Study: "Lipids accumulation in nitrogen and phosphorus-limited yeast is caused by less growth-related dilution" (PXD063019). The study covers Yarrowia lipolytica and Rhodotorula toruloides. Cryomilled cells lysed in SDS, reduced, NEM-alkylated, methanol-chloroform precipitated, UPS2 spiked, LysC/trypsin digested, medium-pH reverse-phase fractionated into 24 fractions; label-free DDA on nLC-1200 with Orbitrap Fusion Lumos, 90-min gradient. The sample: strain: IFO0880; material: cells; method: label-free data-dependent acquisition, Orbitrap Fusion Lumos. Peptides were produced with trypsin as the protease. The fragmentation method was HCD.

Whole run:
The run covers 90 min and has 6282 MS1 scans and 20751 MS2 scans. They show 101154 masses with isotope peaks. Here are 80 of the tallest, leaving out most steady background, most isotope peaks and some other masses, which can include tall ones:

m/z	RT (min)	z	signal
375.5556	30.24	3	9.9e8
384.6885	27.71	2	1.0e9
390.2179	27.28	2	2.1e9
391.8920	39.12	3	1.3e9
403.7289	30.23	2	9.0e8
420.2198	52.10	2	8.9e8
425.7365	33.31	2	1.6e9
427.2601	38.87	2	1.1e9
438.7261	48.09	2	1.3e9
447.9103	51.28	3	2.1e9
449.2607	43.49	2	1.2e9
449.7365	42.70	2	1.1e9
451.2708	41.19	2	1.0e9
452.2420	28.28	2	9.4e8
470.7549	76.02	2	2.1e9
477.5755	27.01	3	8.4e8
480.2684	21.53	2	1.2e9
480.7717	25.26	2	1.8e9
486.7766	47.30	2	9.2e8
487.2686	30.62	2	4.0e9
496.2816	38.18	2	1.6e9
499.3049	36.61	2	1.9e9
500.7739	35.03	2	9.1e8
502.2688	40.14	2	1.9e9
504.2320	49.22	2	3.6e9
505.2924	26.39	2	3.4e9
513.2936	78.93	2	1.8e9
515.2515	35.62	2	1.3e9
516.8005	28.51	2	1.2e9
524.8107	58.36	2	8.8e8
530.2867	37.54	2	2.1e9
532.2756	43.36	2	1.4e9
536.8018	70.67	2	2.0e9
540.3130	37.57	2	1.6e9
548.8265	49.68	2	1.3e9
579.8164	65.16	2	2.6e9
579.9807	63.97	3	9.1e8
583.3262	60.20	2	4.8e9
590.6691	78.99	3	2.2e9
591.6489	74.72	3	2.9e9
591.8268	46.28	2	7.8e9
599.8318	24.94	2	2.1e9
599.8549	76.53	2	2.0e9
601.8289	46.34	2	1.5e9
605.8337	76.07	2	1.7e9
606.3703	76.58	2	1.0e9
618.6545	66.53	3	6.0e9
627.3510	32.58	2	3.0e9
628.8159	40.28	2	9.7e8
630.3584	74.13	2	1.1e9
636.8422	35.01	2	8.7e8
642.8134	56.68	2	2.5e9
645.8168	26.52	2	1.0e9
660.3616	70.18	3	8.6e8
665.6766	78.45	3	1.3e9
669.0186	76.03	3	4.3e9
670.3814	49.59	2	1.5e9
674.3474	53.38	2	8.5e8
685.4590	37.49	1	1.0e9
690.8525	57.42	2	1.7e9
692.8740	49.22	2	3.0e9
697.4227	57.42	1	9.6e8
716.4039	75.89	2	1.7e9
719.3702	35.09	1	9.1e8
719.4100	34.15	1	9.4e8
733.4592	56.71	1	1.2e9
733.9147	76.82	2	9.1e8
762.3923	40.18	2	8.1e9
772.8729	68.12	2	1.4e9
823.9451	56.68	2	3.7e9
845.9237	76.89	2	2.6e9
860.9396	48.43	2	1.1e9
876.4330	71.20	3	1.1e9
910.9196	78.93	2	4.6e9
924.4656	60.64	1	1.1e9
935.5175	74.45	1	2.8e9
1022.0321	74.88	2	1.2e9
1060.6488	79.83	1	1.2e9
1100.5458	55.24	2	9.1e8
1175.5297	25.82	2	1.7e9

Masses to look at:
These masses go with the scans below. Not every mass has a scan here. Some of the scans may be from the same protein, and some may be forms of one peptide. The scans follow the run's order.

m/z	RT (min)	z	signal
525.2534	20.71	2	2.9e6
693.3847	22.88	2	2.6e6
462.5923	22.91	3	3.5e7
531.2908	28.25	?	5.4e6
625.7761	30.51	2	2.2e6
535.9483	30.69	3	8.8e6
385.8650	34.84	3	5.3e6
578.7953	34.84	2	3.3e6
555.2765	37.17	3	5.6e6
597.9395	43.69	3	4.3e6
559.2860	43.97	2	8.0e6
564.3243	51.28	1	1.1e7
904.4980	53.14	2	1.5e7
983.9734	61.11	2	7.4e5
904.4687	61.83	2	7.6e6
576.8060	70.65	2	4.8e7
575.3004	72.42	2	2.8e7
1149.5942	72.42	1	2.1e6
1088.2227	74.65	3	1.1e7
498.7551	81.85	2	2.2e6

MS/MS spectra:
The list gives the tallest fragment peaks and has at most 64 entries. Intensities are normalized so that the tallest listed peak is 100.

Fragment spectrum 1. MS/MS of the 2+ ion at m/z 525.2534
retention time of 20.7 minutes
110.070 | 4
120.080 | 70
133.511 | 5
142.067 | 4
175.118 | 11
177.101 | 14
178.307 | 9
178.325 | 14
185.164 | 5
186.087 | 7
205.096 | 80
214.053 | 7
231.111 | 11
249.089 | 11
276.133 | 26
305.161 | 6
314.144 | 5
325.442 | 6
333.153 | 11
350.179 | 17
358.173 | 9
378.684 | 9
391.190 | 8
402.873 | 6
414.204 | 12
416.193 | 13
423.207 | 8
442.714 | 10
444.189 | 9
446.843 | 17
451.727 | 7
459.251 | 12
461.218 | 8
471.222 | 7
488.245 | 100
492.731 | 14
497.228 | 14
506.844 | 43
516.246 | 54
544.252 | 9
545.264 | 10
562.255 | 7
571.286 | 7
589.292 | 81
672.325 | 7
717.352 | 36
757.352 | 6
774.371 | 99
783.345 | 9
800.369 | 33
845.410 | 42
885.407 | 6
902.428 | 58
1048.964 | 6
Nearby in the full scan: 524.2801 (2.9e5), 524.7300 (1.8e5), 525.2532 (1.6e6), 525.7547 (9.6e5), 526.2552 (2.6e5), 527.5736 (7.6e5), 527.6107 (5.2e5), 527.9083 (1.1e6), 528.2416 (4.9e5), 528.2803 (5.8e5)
Shortlist: {"FGAGQTPSER": 0.99}
From: protein-tyrosine-phosphatase (AAT19DRAFT_16437, A0A2T0A3E2)
What each peak is: 175.118 = y1; 391.190 = y3; 488.245 = y4; 589.292 = y5; 717.352 = y6; 774.371 = y7; 845.410 = y8; 423.207 = y8²⁺; 902.428 = y9; 205.096 = b2; 276.133 = b3; 333.153 = b4; 461.218 = b5; 562.255 = b6; 471.222 = y4-NH3; 571.286 = y5-H2O; 757.352 = y7-NH3; 378.684 = y7-H2O²⁺; 414.204 = y8-H2O²⁺; 885.407 = y9-NH3; 442.714 = y9-H2O²⁺; 444.189 = b5-NH3; 544.252 = b6-H2O; 177.101 = a2; 305.161 = a4; 516.246 = precursor-H2O²⁺; 186.087 = internal GQ; 314.144 = internal GAGQ; 120.080 = immonium F

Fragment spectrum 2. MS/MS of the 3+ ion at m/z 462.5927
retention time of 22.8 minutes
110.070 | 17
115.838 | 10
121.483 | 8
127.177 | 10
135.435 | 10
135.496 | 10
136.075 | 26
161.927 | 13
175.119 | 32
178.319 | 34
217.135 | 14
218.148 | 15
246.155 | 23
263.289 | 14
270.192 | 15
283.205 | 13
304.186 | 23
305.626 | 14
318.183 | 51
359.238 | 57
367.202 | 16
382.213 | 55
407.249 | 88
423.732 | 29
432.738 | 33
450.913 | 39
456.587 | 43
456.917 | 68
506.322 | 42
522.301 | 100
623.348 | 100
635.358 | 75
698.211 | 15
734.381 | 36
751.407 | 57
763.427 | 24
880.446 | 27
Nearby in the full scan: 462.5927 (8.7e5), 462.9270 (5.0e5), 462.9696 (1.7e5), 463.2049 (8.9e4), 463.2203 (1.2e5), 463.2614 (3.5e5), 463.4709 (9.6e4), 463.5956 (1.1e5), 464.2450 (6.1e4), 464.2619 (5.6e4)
Shortlist: {"IRHVEQTYIAR": 0.99}
From: Signal recognition particle subunit SRP68 (FGENESH: predicted gene_6.246, A0A0K3CEU5)
What each peak is: 175.119 = y1; 246.155 = y2; 359.238 = y3; 522.301 = y4; 623.348 = y5; 751.407 = y6; 880.446 = y7; 270.192 = b2; 407.249 = b3; 506.322 = b4; 635.358 = b5; 318.183 = b5²⁺; 382.213 = b6²⁺; 432.738 = b7²⁺; 734.381 = y6-NH3; 367.202 = y6-H2O²⁺; 423.732 = b7-H2O²⁺; 456.587 = precursor-H2O³⁺; 456.917 = precursor-NH3³⁺; 110.070 = immonium H; 136.075 = immonium Y

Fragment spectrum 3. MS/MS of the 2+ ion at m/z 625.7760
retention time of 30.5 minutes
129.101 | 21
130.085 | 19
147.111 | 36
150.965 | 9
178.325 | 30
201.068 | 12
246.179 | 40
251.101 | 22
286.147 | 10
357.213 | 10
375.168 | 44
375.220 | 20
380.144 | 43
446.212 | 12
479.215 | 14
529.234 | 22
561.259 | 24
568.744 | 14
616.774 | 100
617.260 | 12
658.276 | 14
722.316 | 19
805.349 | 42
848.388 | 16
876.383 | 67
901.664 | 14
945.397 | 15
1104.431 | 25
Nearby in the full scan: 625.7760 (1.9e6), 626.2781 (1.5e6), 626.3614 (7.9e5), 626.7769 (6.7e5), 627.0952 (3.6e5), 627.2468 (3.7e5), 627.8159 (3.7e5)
Shortlist: {"ERQDEFAC(nem)K": 0.99}
From: a variant or close relative of Nuclear distribution protein PAC1 (PAC1, A0A511KGR0)
What each peak is: 147.111 = y1; 375.168 = y2; 446.212 = y3; 722.316 = y5; 561.259 = y8²⁺; 286.147 = b2; 529.234 = b4; 658.276 = b5; 805.349 = b6; 876.383 = b7; 1104.431 = b8; 129.101 = y1-H2O; 130.085 = y1-NH3; 848.388 = a7; 616.774 = precursor-H2O²⁺; 617.260 = precursor-NH3²⁺

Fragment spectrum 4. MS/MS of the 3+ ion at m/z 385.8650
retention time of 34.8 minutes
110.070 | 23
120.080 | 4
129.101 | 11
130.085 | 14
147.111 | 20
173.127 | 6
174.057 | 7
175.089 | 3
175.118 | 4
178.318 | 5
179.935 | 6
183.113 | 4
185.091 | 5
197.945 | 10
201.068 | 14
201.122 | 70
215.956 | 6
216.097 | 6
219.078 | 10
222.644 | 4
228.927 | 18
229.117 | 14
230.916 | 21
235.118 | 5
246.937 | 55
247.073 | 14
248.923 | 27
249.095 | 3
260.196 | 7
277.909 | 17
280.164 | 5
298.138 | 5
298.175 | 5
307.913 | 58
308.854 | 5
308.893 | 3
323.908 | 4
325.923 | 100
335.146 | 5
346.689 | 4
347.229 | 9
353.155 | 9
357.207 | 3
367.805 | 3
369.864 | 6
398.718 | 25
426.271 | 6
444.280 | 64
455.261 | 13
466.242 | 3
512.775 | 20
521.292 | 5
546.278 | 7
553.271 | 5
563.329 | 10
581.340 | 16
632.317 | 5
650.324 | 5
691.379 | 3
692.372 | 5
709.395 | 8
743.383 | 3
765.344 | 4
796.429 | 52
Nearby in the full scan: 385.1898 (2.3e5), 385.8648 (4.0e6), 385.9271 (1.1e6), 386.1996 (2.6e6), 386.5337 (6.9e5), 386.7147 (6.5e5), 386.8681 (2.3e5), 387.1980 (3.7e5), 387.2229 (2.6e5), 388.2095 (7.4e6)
Shortlist: {"MDLSQHPSIK": 0.99}
From: Uncharacterized protein (FGENESH: predicted gene_14.26, A0A0K3CQ61)
What each peak is: 147.111 = y1; 260.196 = y2; 347.229 = y3; 444.280 = y4; 222.644 = y4²⁺; 581.340 = y5; 709.395 = y6; 796.429 = y7; 398.718 = y7²⁺; 455.261 = y8²⁺; 512.775 = y9²⁺; 247.073 = b2; 129.101 = y1-H2O; 130.085 = y1-NH3; 426.271 = y4-H2O; 563.329 = y5-H2O; 691.379 = y6-H2O; 692.372 = y6-NH3; 346.689 = y6-NH3²⁺; 219.078 = a2; 280.164 = internal PSI-H2O; 298.175 = internal PSI; 335.146 = internal SQH-H2O; 353.155 = internal SQH; 466.242 = internal LSQH; 110.070 = immonium H

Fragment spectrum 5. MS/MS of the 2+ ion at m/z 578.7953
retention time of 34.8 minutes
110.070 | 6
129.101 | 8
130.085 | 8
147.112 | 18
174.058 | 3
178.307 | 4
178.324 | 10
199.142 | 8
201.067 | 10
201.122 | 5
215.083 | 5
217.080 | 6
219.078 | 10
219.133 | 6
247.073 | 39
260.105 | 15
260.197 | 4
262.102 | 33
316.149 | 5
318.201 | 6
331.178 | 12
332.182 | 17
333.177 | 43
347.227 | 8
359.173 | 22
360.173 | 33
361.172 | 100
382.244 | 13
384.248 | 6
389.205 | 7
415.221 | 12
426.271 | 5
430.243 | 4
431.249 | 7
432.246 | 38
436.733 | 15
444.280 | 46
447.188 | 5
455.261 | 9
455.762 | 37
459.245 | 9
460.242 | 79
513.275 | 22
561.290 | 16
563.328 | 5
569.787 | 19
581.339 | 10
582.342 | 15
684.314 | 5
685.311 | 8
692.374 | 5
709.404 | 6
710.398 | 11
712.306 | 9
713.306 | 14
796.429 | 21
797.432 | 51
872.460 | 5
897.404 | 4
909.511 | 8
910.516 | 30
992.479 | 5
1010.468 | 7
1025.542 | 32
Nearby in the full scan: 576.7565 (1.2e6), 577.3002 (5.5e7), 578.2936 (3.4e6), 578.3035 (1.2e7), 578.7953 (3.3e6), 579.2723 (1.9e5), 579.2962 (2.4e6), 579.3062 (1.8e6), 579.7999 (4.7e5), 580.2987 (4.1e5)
Shortlist: {"MDLSQHPSIK at M+1": 0.99}
From: Uncharacterized protein (FGENESH: predicted gene_14.26, A0A0K3CQ61)
What each peak is: 147.112 = y1; 260.197 = y2; 347.227 = y3; 444.280 = y4; 581.339 = y5; 709.404 = y6; 796.429 = y7; 909.511 = y8; 455.261 = y8²⁺; 247.073 = b2; 447.188 = b4; 712.306 = b6; 129.101 = y1-H2O; 130.085 = y1-NH3; 426.271 = y4-H2O; 563.328 = y5-H2O; 692.374 = y6-NH3; 219.078 = a2; 684.314 = a6; 569.787 = precursor-NH3²⁺; 316.149 = internal DLS; 110.070 = immonium H; 455.762 = y8²⁺ 13C; 582.342 = y5 13C; 713.306 = b6 13C; 797.432 = y7 13C; 910.516 = y8 13C

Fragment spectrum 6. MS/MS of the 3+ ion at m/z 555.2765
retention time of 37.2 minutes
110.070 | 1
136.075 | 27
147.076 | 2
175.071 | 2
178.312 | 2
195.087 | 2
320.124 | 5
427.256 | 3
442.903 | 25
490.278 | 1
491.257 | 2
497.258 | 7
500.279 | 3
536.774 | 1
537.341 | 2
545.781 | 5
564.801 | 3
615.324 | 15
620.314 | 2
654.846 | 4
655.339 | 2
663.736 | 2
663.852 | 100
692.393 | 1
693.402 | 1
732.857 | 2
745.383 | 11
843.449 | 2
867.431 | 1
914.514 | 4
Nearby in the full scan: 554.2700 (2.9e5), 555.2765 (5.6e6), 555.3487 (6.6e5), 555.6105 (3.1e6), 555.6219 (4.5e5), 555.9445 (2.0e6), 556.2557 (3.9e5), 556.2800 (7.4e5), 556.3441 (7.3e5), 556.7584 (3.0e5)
Shortlist: {"SSYPTERPGAGAFAPR": 0.90}
From: 3-methyl-2-oxobutanoate hydroxymethyltransferase (FGENESH: predicted gene_1.69, A0A0K3C5U5)
What each peak is: 490.278 = y4; 843.449 = y9; 500.279 = y10²⁺; 564.801 = y11²⁺; 615.324 = y12²⁺; 663.852 = y13²⁺; 442.903 = y13³⁺; 745.383 = y14²⁺; 497.258 = y14³⁺; 175.071 = b2; 654.846 = y13-H2O²⁺; 655.339 = y13-NH3²⁺; 320.124 = b3-H2O; 147.076 = a2; 136.075 = immonium Y

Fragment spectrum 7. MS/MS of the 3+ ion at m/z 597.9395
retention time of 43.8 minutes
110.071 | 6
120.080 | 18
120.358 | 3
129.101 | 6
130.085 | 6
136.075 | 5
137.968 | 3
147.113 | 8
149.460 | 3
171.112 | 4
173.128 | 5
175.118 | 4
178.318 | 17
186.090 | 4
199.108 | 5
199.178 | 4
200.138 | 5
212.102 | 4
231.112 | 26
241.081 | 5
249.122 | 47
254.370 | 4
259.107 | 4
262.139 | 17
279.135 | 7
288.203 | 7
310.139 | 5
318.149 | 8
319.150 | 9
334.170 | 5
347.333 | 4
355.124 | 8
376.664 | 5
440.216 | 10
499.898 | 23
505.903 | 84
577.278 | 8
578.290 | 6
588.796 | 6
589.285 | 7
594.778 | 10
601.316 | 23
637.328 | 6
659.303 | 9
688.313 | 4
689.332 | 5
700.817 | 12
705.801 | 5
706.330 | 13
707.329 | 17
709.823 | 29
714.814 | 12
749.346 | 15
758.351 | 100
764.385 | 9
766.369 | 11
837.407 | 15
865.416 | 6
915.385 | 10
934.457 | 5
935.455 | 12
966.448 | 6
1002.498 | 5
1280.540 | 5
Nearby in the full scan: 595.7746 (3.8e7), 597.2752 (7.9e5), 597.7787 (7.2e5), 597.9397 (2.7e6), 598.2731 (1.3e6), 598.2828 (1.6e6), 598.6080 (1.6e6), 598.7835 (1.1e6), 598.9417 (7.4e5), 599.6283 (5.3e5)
Shortlist: {"EFPTEGEHTYPIEDK": 0.99}
From: 3-methyl-2-oxobutanoate hydroxymethyltransferase (FGENESH: predicted gene_1.69, A0A0K3C5U5)
What each peak is: 147.113 = y1; 262.139 = y2; 601.316 = y5; 764.385 = y6; 865.416 = y7; 1002.498 = y8; 594.778 = y10²⁺; 659.303 = y11²⁺; 709.823 = y12²⁺; 758.351 = y13²⁺; 505.903 = y13³⁺; 129.101 = y1-H2O; 130.085 = y1-NH3; 700.817 = y12-H2O²⁺; 749.346 = y13-H2O²⁺; 259.107 = b2-H2O; 249.122 = a2; 171.112 = internal PT-CO; 199.108 = internal PT; 110.071 = immonium H; 120.080 = immonium F; 136.075 = immonium Y
Probable co-eluting peptide: AGTEAESFDLR (2+), giving 175.118 = y1; 288.203 = y2; 637.328 = y5; 766.369 = y6; 837.407 = y7; 966.448 = y8

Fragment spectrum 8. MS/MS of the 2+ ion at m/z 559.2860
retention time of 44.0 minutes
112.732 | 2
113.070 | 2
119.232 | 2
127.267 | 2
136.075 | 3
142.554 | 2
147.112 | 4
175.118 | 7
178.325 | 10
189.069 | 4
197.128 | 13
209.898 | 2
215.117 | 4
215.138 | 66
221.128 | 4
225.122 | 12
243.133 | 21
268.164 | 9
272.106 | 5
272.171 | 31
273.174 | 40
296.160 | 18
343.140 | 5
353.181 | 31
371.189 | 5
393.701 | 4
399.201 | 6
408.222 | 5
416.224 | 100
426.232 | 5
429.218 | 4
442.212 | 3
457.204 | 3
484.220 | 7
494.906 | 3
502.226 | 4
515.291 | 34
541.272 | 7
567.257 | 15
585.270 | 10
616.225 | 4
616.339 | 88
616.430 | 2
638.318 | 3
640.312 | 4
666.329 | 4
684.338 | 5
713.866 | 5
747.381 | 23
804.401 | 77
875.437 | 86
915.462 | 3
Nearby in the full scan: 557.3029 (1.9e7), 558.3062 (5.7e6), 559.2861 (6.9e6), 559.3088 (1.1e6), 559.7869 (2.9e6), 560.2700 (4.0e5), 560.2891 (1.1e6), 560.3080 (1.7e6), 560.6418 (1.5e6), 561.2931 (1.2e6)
Shortlist: {"ELAGMTVPSGR": 0.99}
From: Nuclear distribution protein PAC1 (PAC1, A0A511KGR0)
What each peak is: 175.118 = y1; 416.224 = y4; 515.291 = y5; 616.339 = y6; 747.381 = y7; 804.401 = y8; 875.437 = y9; 243.133 = b2; 371.189 = b4; 502.226 = b5; 399.201 = y4-NH3; 393.701 = y8-H2O²⁺; 429.218 = y9-H2O²⁺; 225.122 = b2-H2O; 296.160 = b3-H2O; 353.181 = b4-H2O; 484.220 = b5-H2O; 585.270 = b6-H2O; 684.338 = b7-H2O; 215.138 = a2; 189.069 = internal GM; 197.128 = internal VP

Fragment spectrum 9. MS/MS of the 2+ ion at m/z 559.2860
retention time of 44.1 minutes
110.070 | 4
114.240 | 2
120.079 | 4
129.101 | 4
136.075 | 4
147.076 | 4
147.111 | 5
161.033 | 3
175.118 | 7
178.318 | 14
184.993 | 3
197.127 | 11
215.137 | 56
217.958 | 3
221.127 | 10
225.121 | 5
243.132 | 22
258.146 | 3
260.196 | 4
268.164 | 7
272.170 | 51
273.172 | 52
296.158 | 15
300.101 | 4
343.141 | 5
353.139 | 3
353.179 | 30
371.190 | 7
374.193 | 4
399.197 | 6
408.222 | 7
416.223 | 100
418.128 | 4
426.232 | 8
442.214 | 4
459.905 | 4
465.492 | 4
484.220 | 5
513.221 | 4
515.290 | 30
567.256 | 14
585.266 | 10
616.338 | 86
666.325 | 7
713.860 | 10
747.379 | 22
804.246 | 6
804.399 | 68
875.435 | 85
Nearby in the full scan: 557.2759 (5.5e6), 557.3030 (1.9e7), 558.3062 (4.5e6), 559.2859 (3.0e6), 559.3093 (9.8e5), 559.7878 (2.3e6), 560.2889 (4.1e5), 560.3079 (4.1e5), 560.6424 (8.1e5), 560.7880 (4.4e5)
Same precursor as scan 8 and at about the same time. The peaks in common include that scan's b4, y1, y4, y5, y6, y7, y8 and y9.
Shortlist: {"ELAGMTVPSGR": 0.99}
From: Nuclear distribution protein PAC1 (PAC1, A0A511KGR0)
What each peak is: 175.118 = y1; 416.223 = y4; 515.290 = y5; 258.146 = y5²⁺; 616.338 = y6; 747.379 = y7; 374.193 = y7²⁺; 804.399 = y8; 875.435 = y9; 243.132 = b2; 371.190 = b4; 399.197 = y4-NH3; 225.121 = b2-H2O; 296.158 = b3-H2O; 353.179 = b4-H2O; 484.220 = b5-H2O; 585.266 = b6-H2O; 215.137 = a2; 197.127 = internal VP

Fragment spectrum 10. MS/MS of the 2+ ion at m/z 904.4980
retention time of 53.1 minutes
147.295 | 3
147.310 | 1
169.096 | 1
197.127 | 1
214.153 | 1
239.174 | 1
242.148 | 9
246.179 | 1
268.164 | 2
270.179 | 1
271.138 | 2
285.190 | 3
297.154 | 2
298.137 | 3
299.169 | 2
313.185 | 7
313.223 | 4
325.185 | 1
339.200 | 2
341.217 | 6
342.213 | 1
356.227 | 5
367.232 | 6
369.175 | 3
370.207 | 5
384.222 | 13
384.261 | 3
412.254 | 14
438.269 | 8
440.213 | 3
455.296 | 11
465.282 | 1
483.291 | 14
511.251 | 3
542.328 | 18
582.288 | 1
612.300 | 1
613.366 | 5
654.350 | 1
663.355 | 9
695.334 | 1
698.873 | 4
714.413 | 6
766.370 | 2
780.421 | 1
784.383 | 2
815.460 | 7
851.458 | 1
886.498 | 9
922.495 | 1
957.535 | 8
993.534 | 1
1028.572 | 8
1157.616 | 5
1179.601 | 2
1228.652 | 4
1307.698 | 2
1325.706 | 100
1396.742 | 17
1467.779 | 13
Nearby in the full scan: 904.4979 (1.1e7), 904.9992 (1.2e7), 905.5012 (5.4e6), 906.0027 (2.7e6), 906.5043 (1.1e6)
Shortlist: {"AGLVAAPAEAAATTAPAQVK": 0.99}
From: Signal recognition particle subunit SRP68 (FGENESH: predicted gene_6.246, A0A0K3CEU5)
What each peak is: 246.179 = y2; 542.328 = y5; 613.366 = y6; 714.413 = y7; 815.460 = y8; 886.498 = y9; 957.535 = y10; 1028.572 = y11; 1157.616 = y12; 1228.652 = y13; 1325.706 = y14; 663.355 = y14²⁺; 1396.742 = y15; 698.873 = y15²⁺; 1467.779 = y16; 242.148 = b3; 341.217 = b4; 412.254 = b5; 483.291 = b6; 780.421 = b9; 851.458 = b10; 922.495 = b11; 993.534 = b12; 356.227 = y3-H2O; 1307.698 = y14-H2O; 654.350 = y14-H2O²⁺; 465.282 = b6-H2O; 214.153 = a3; 313.223 = a4; 384.261 = a5; 455.296 = a6; 169.096 = internal AP; 270.179 = internal GLV; 297.154 = internal PAQ; 298.137 = internal PAE; 299.169 = internal AQV; 339.200 = internal VAAP; 369.175 = internal APAE; 440.213 = internal PAEAA; 511.251 = internal PAEAAA

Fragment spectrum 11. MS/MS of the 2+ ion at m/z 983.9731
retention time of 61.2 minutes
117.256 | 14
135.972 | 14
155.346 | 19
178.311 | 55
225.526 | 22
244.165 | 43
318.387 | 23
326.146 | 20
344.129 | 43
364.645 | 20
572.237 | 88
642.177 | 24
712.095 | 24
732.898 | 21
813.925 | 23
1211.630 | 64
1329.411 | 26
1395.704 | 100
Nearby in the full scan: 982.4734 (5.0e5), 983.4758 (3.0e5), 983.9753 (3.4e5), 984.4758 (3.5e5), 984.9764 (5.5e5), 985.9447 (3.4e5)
Shortlist: {"PMDIDPSPSSPNSGIDIPK": 0.60}
From: BY PROTMAP: gi|472587165|gb|EMS24664.1| zinc metalloprotease [Rhodosporidium toruloides NP11] gi|647394648|emb|CDR35881.1| RHTO0S01e09296g1_1 [Rhodosporidium toruloides] (FGENESH: predicted gene_2.470, A0A0K3CA83), if the peptide is right
What each peak is: 244.165 = y2; 1211.630 = y12; 1395.704 = y14; 344.129 = b3; 572.237 = b5

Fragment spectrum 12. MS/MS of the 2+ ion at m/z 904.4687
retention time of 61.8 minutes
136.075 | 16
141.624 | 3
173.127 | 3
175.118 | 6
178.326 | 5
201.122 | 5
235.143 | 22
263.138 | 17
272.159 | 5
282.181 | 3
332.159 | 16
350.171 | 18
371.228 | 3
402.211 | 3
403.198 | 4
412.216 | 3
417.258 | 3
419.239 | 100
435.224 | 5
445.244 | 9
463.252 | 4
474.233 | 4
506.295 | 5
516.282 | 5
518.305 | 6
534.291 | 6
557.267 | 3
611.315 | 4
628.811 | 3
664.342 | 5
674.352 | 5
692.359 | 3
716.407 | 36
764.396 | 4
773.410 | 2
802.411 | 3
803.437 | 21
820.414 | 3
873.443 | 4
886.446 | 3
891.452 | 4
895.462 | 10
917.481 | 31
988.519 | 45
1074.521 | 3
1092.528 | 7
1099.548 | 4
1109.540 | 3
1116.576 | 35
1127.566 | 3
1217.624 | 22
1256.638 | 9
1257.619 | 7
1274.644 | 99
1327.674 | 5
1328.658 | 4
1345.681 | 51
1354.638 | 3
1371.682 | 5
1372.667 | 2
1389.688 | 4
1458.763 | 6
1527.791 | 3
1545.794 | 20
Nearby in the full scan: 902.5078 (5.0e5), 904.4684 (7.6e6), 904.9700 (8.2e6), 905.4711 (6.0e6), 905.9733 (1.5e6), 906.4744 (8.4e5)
Shortlist: {"YVSLAGTQANSPTVPFR": 0.99}
From: phosphatidate phosphatase (FGENESH: predicted gene_2.504, A0A0K3C714)
What each peak is: 175.118 = y1; 419.239 = y3; 518.305 = y4; 716.407 = y6; 803.437 = y7; 917.481 = y8; 988.519 = y9; 1116.576 = y10; 1217.624 = y11; 1274.644 = y12; 1345.681 = y13; 1458.763 = y14; 1545.794 = y15; 773.410 = y15²⁺; 263.138 = b2; 350.171 = b3; 463.252 = b4; 534.291 = b5; 692.359 = b7; 820.414 = b8; 891.452 = b9; 1092.528 = b11; 1389.688 = b14; 402.211 = y3-NH3; 1099.548 = y10-NH3; 1256.638 = y12-H2O; 1257.619 = y12-NH3; 1327.674 = y13-H2O; 1328.658 = y13-NH3; 664.342 = y13-H2O²⁺; 1527.791 = y15-H2O; 764.396 = y15-H2O²⁺; 332.159 = b3-H2O; 445.244 = b4-H2O; 516.282 = b5-H2O; 674.352 = b7-H2O; 802.411 = b8-H2O; 873.443 = b9-H2O; 1074.521 = b11-H2O; 1371.682 = b14-H2O; 1372.667 = b14-NH3; 235.143 = a2; 506.295 = a5; 895.462 = precursor-H2O²⁺; 173.127 = internal SL-CO; 201.122 = internal SL; 272.159 = internal SLA; 371.228 = internal VSLA; 136.075 = immonium Y

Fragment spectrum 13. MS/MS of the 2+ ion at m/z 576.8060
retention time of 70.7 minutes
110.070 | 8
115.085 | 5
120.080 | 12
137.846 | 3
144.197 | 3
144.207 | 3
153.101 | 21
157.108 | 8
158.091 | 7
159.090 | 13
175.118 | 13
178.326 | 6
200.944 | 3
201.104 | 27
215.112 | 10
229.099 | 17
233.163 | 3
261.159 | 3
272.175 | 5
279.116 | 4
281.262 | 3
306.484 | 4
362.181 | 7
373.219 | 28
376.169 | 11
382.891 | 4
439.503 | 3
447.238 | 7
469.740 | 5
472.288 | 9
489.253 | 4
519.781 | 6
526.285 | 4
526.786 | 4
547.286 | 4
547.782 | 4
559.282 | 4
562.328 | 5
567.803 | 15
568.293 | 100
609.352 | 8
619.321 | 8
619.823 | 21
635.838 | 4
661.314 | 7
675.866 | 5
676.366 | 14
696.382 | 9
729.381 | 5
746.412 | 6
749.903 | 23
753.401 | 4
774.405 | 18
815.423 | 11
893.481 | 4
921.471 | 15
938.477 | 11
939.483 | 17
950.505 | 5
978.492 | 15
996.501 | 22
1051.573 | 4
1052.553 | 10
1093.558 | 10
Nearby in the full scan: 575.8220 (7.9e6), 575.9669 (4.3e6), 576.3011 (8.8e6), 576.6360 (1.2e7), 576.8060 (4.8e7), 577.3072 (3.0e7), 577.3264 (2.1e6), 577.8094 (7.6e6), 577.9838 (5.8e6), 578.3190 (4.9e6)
Shortlist: {"RGWGFGLFGR": 0.99}
From: Signal recognition particle subunit SRP68 (FGENESH: predicted gene_6.246, A0A0K3CEU5)
What each peak is: 175.118 = y1; 696.382 = y6; 753.401 = y7; 939.483 = y8; 996.501 = y9; 661.314 = b6; 774.405 = b7; 921.471 = b8; 978.492 = b9; 157.108 = y1-H2O; 158.091 = y1-NH3; 215.112 = y2-NH3; 362.181 = y3-NH3; 746.412 = a7; 893.481 = a8; 567.803 = precursor-H2O²⁺; 568.293 = precursor-NH3²⁺; 233.163 = internal LF-CO; 261.159 = internal LF; 120.080 = immonium F; 159.090 = immonium W

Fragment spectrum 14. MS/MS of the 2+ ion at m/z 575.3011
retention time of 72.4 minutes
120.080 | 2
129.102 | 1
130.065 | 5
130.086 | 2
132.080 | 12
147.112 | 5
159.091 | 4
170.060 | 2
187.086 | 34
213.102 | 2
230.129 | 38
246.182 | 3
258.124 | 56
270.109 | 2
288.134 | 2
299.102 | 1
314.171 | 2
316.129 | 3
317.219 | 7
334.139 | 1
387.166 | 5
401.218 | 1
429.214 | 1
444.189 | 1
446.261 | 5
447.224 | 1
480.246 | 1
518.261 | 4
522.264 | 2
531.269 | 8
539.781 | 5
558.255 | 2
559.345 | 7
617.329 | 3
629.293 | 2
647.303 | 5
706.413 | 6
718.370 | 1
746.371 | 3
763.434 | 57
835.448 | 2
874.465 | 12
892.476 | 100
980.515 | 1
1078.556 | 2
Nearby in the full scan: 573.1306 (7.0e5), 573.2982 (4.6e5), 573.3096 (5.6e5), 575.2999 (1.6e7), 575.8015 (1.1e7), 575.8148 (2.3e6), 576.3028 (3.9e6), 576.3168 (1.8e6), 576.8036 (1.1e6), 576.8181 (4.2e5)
Shortlist: {"AWEGFLEAVK": 0.99}
From: 3-methyl-2-oxobutanoate hydroxymethyltransferase (FGENESH: predicted gene_1.69, A0A0K3C5U5)
What each peak is: 147.112 = y1; 246.182 = y2; 317.219 = y3; 446.261 = y4; 559.345 = y5; 706.413 = y6; 763.434 = y7; 892.476 = y8; 1078.556 = y9; 539.781 = y9²⁺; 258.124 = b2; 387.166 = b3; 444.189 = b4; 129.102 = y1-H2O; 130.086 = y1-NH3; 874.465 = y8-H2O; 531.269 = y9-NH3²⁺; 230.129 = a2; 288.134 = internal WE-CO; 314.171 = internal LEA; 316.129 = internal WE; 334.139 = internal EGF; 447.224 = internal EGFL; 120.080 = immonium F; 159.091 = immonium W

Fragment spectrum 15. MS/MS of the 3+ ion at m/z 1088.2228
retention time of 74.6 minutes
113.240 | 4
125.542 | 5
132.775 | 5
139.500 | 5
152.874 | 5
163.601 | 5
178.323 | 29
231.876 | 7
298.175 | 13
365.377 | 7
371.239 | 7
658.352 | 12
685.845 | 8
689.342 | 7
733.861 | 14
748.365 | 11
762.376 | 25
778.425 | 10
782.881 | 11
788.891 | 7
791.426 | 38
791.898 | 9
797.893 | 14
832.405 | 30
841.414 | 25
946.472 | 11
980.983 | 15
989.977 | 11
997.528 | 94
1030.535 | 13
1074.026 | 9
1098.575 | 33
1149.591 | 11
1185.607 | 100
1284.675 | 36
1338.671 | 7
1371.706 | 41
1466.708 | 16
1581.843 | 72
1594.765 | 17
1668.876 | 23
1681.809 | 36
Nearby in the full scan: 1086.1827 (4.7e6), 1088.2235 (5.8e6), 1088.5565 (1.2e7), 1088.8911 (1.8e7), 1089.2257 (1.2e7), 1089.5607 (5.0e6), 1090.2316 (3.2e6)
Shortlist: {"VPSPHLFSPTSSTGAGASPLSVSTPELEASPVR": 0.90}
From: protein-tyrosine-phosphatase (AAT19DRAFT_16437, A0A2T0A3E2)
What each peak is: 371.239 = y3; 658.352 = y6; 997.528 = y9; 1098.575 = y10; 1185.607 = y11; 1284.675 = y12; 1371.706 = y13; 1581.843 = y15; 791.426 = y15²⁺; 1668.876 = y16; 778.425 = b7; 1338.671 = b13; 733.861 = b15²⁺; 762.376 = b16²⁺; 797.893 = b17²⁺; 1681.809 = b18; 841.414 = b18²⁺; 946.472 = b20²⁺; 689.342 = b14-H2O²⁺; 788.891 = b17-H2O²⁺; 832.405 = b18-H2O²⁺; 980.983 = b21-H2O²⁺; 298.175 = internal SPL

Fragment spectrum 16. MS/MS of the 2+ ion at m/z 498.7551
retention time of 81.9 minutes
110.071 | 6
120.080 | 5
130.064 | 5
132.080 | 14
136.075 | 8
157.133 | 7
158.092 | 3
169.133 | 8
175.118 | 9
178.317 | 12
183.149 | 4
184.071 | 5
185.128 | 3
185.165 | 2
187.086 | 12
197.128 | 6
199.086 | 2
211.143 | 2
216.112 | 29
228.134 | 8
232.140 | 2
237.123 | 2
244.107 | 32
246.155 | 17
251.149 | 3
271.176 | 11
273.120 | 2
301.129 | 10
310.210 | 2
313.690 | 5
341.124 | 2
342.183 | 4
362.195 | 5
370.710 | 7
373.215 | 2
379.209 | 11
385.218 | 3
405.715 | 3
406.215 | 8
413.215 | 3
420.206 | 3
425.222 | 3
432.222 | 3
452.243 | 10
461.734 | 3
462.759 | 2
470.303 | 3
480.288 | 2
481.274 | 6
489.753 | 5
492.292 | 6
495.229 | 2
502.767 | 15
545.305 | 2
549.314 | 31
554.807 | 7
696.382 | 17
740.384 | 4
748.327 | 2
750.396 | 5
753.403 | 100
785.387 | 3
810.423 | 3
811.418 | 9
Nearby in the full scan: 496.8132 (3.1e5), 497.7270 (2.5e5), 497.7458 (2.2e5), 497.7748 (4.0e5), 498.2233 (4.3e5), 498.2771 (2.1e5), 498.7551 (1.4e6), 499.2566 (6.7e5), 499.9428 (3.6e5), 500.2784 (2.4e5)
Compared with scan 13, this peptide measures about 156.10 Da lighter. Recurring here: that scan's y1, y6 and y7.
Shortlist: {"GWGFGLFGR": 0.99}
From: Signal recognition particle subunit SRP68 (FGENESH: predicted gene_6.246, A0A0K3CEU5)
What each peak is: 175.118 = y1; 232.140 = y2; 379.209 = y3; 492.292 = y4; 549.314 = y5; 696.382 = y6; 753.403 = y7; 244.107 = b2; 301.129 = b3; 158.092 = y1-NH3; 461.734 = y8-NH3²⁺; 216.112 = a2; 489.753 = precursor-H2O²⁺; 120.080 = immonium F

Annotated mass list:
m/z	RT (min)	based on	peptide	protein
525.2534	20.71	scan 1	FGAGQTPSER	protein-tyrosine-phosphatase (A0A2T0A3E2)
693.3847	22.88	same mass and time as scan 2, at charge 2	IRHVEQTYIAR	Signal recognition particle subunit SRP68 (A0A0K3CEU5)
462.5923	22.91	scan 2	IRHVEQTYIAR	Signal recognition particle subunit SRP68 (A0A0K3CEU5)
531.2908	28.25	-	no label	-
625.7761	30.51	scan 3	ERQDEFAC(nem)K	a variant or close relative of PAC1
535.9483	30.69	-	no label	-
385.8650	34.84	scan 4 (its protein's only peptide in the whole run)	MDLSQHPSIK	Uncharacterized protein (A0A0K3CQ61) (rests on one peptide)
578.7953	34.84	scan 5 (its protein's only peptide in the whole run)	MDLSQHPSIK at M+1	Uncharacterized protein (A0A0K3CQ61) (rests on one peptide)
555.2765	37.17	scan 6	SSYPTERPGAGAFAPR	3-methyl-2-oxobutanoate hydroxymethyltransferase (A0A0K3C5U5)
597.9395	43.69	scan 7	EFPTEGEHTYPIEDK	3-methyl-2-oxobutanoate hydroxymethyltransferase (A0A0K3C5U5)
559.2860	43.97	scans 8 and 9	ELAGMTVPSGR	PAC1
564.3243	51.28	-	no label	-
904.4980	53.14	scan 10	AGLVAAPAEAAATTAPAQVK	Signal recognition particle subunit SRP68 (A0A0K3CEU5)
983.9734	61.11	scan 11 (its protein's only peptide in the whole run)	PMDIDPSPSSPNSGIDIPK (uncertain)	BY PROTMAP: gi|472587165|gb|EMS24664.1| zinc metalloprotease [Rhodosporidium toruloides NP11] gi|647394648|emb|CDR35881.1| RHTO0S01e09296g1_1 [Rhodosporidium toruloides] (A0A0K3CA83), if the peptide is right (rests on one peptide)
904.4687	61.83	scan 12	YVSLAGTQANSPTVPFR	phosphatidate phosphatase (A0A0K3C714)
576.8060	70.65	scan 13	RGWGFGLFGR	Signal recognition particle subunit SRP68 (A0A0K3CEU5)
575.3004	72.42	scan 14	AWEGFLEAVK	3-methyl-2-oxobutanoate hydroxymethyltransferase (A0A0K3C5U5)
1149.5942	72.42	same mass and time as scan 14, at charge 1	AWEGFLEAVK	3-methyl-2-oxobutanoate hydroxymethyltransferase (A0A0K3C5U5)
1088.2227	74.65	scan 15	VPSPHLFSPTSSTGAGASPLSVSTPELEASPVR	protein-tyrosine-phosphatase (A0A2T0A3E2)
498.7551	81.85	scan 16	GWGFGLFGR	Signal recognition particle subunit SRP68 (A0A0K3CEU5)

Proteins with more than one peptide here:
- Scans 1 and 15: 2 peptides of protein-tyrosine-phosphatase (AAT19DRAFT_16437, A0A2T0A3E2). These scans cover residues 907-916 and 930-962 of its 970 residues.
- Scans 2, 10, 13 and 16: 4 peptides of Signal recognition particle subunit SRP68 (FGENESH: predicted gene_6.246, A0A0K3CEU5). These scans cover residues 397-407, 621-640 and 660-669 of its 670 residues.
- Scans 3, 8 and 9: 2 peptides of Nuclear distribution protein PAC1 (PAC1, A0A511KGR0) or of its close relatives.
- Scans 6, 7 and 14: 3 peptides of 3-methyl-2-oxobutanoate hydroxymethyltransferase (FGENESH: predicted gene_1.69, A0A0K3C5U5). These scans cover residues 96-111 and 395-419 of its 425 residues.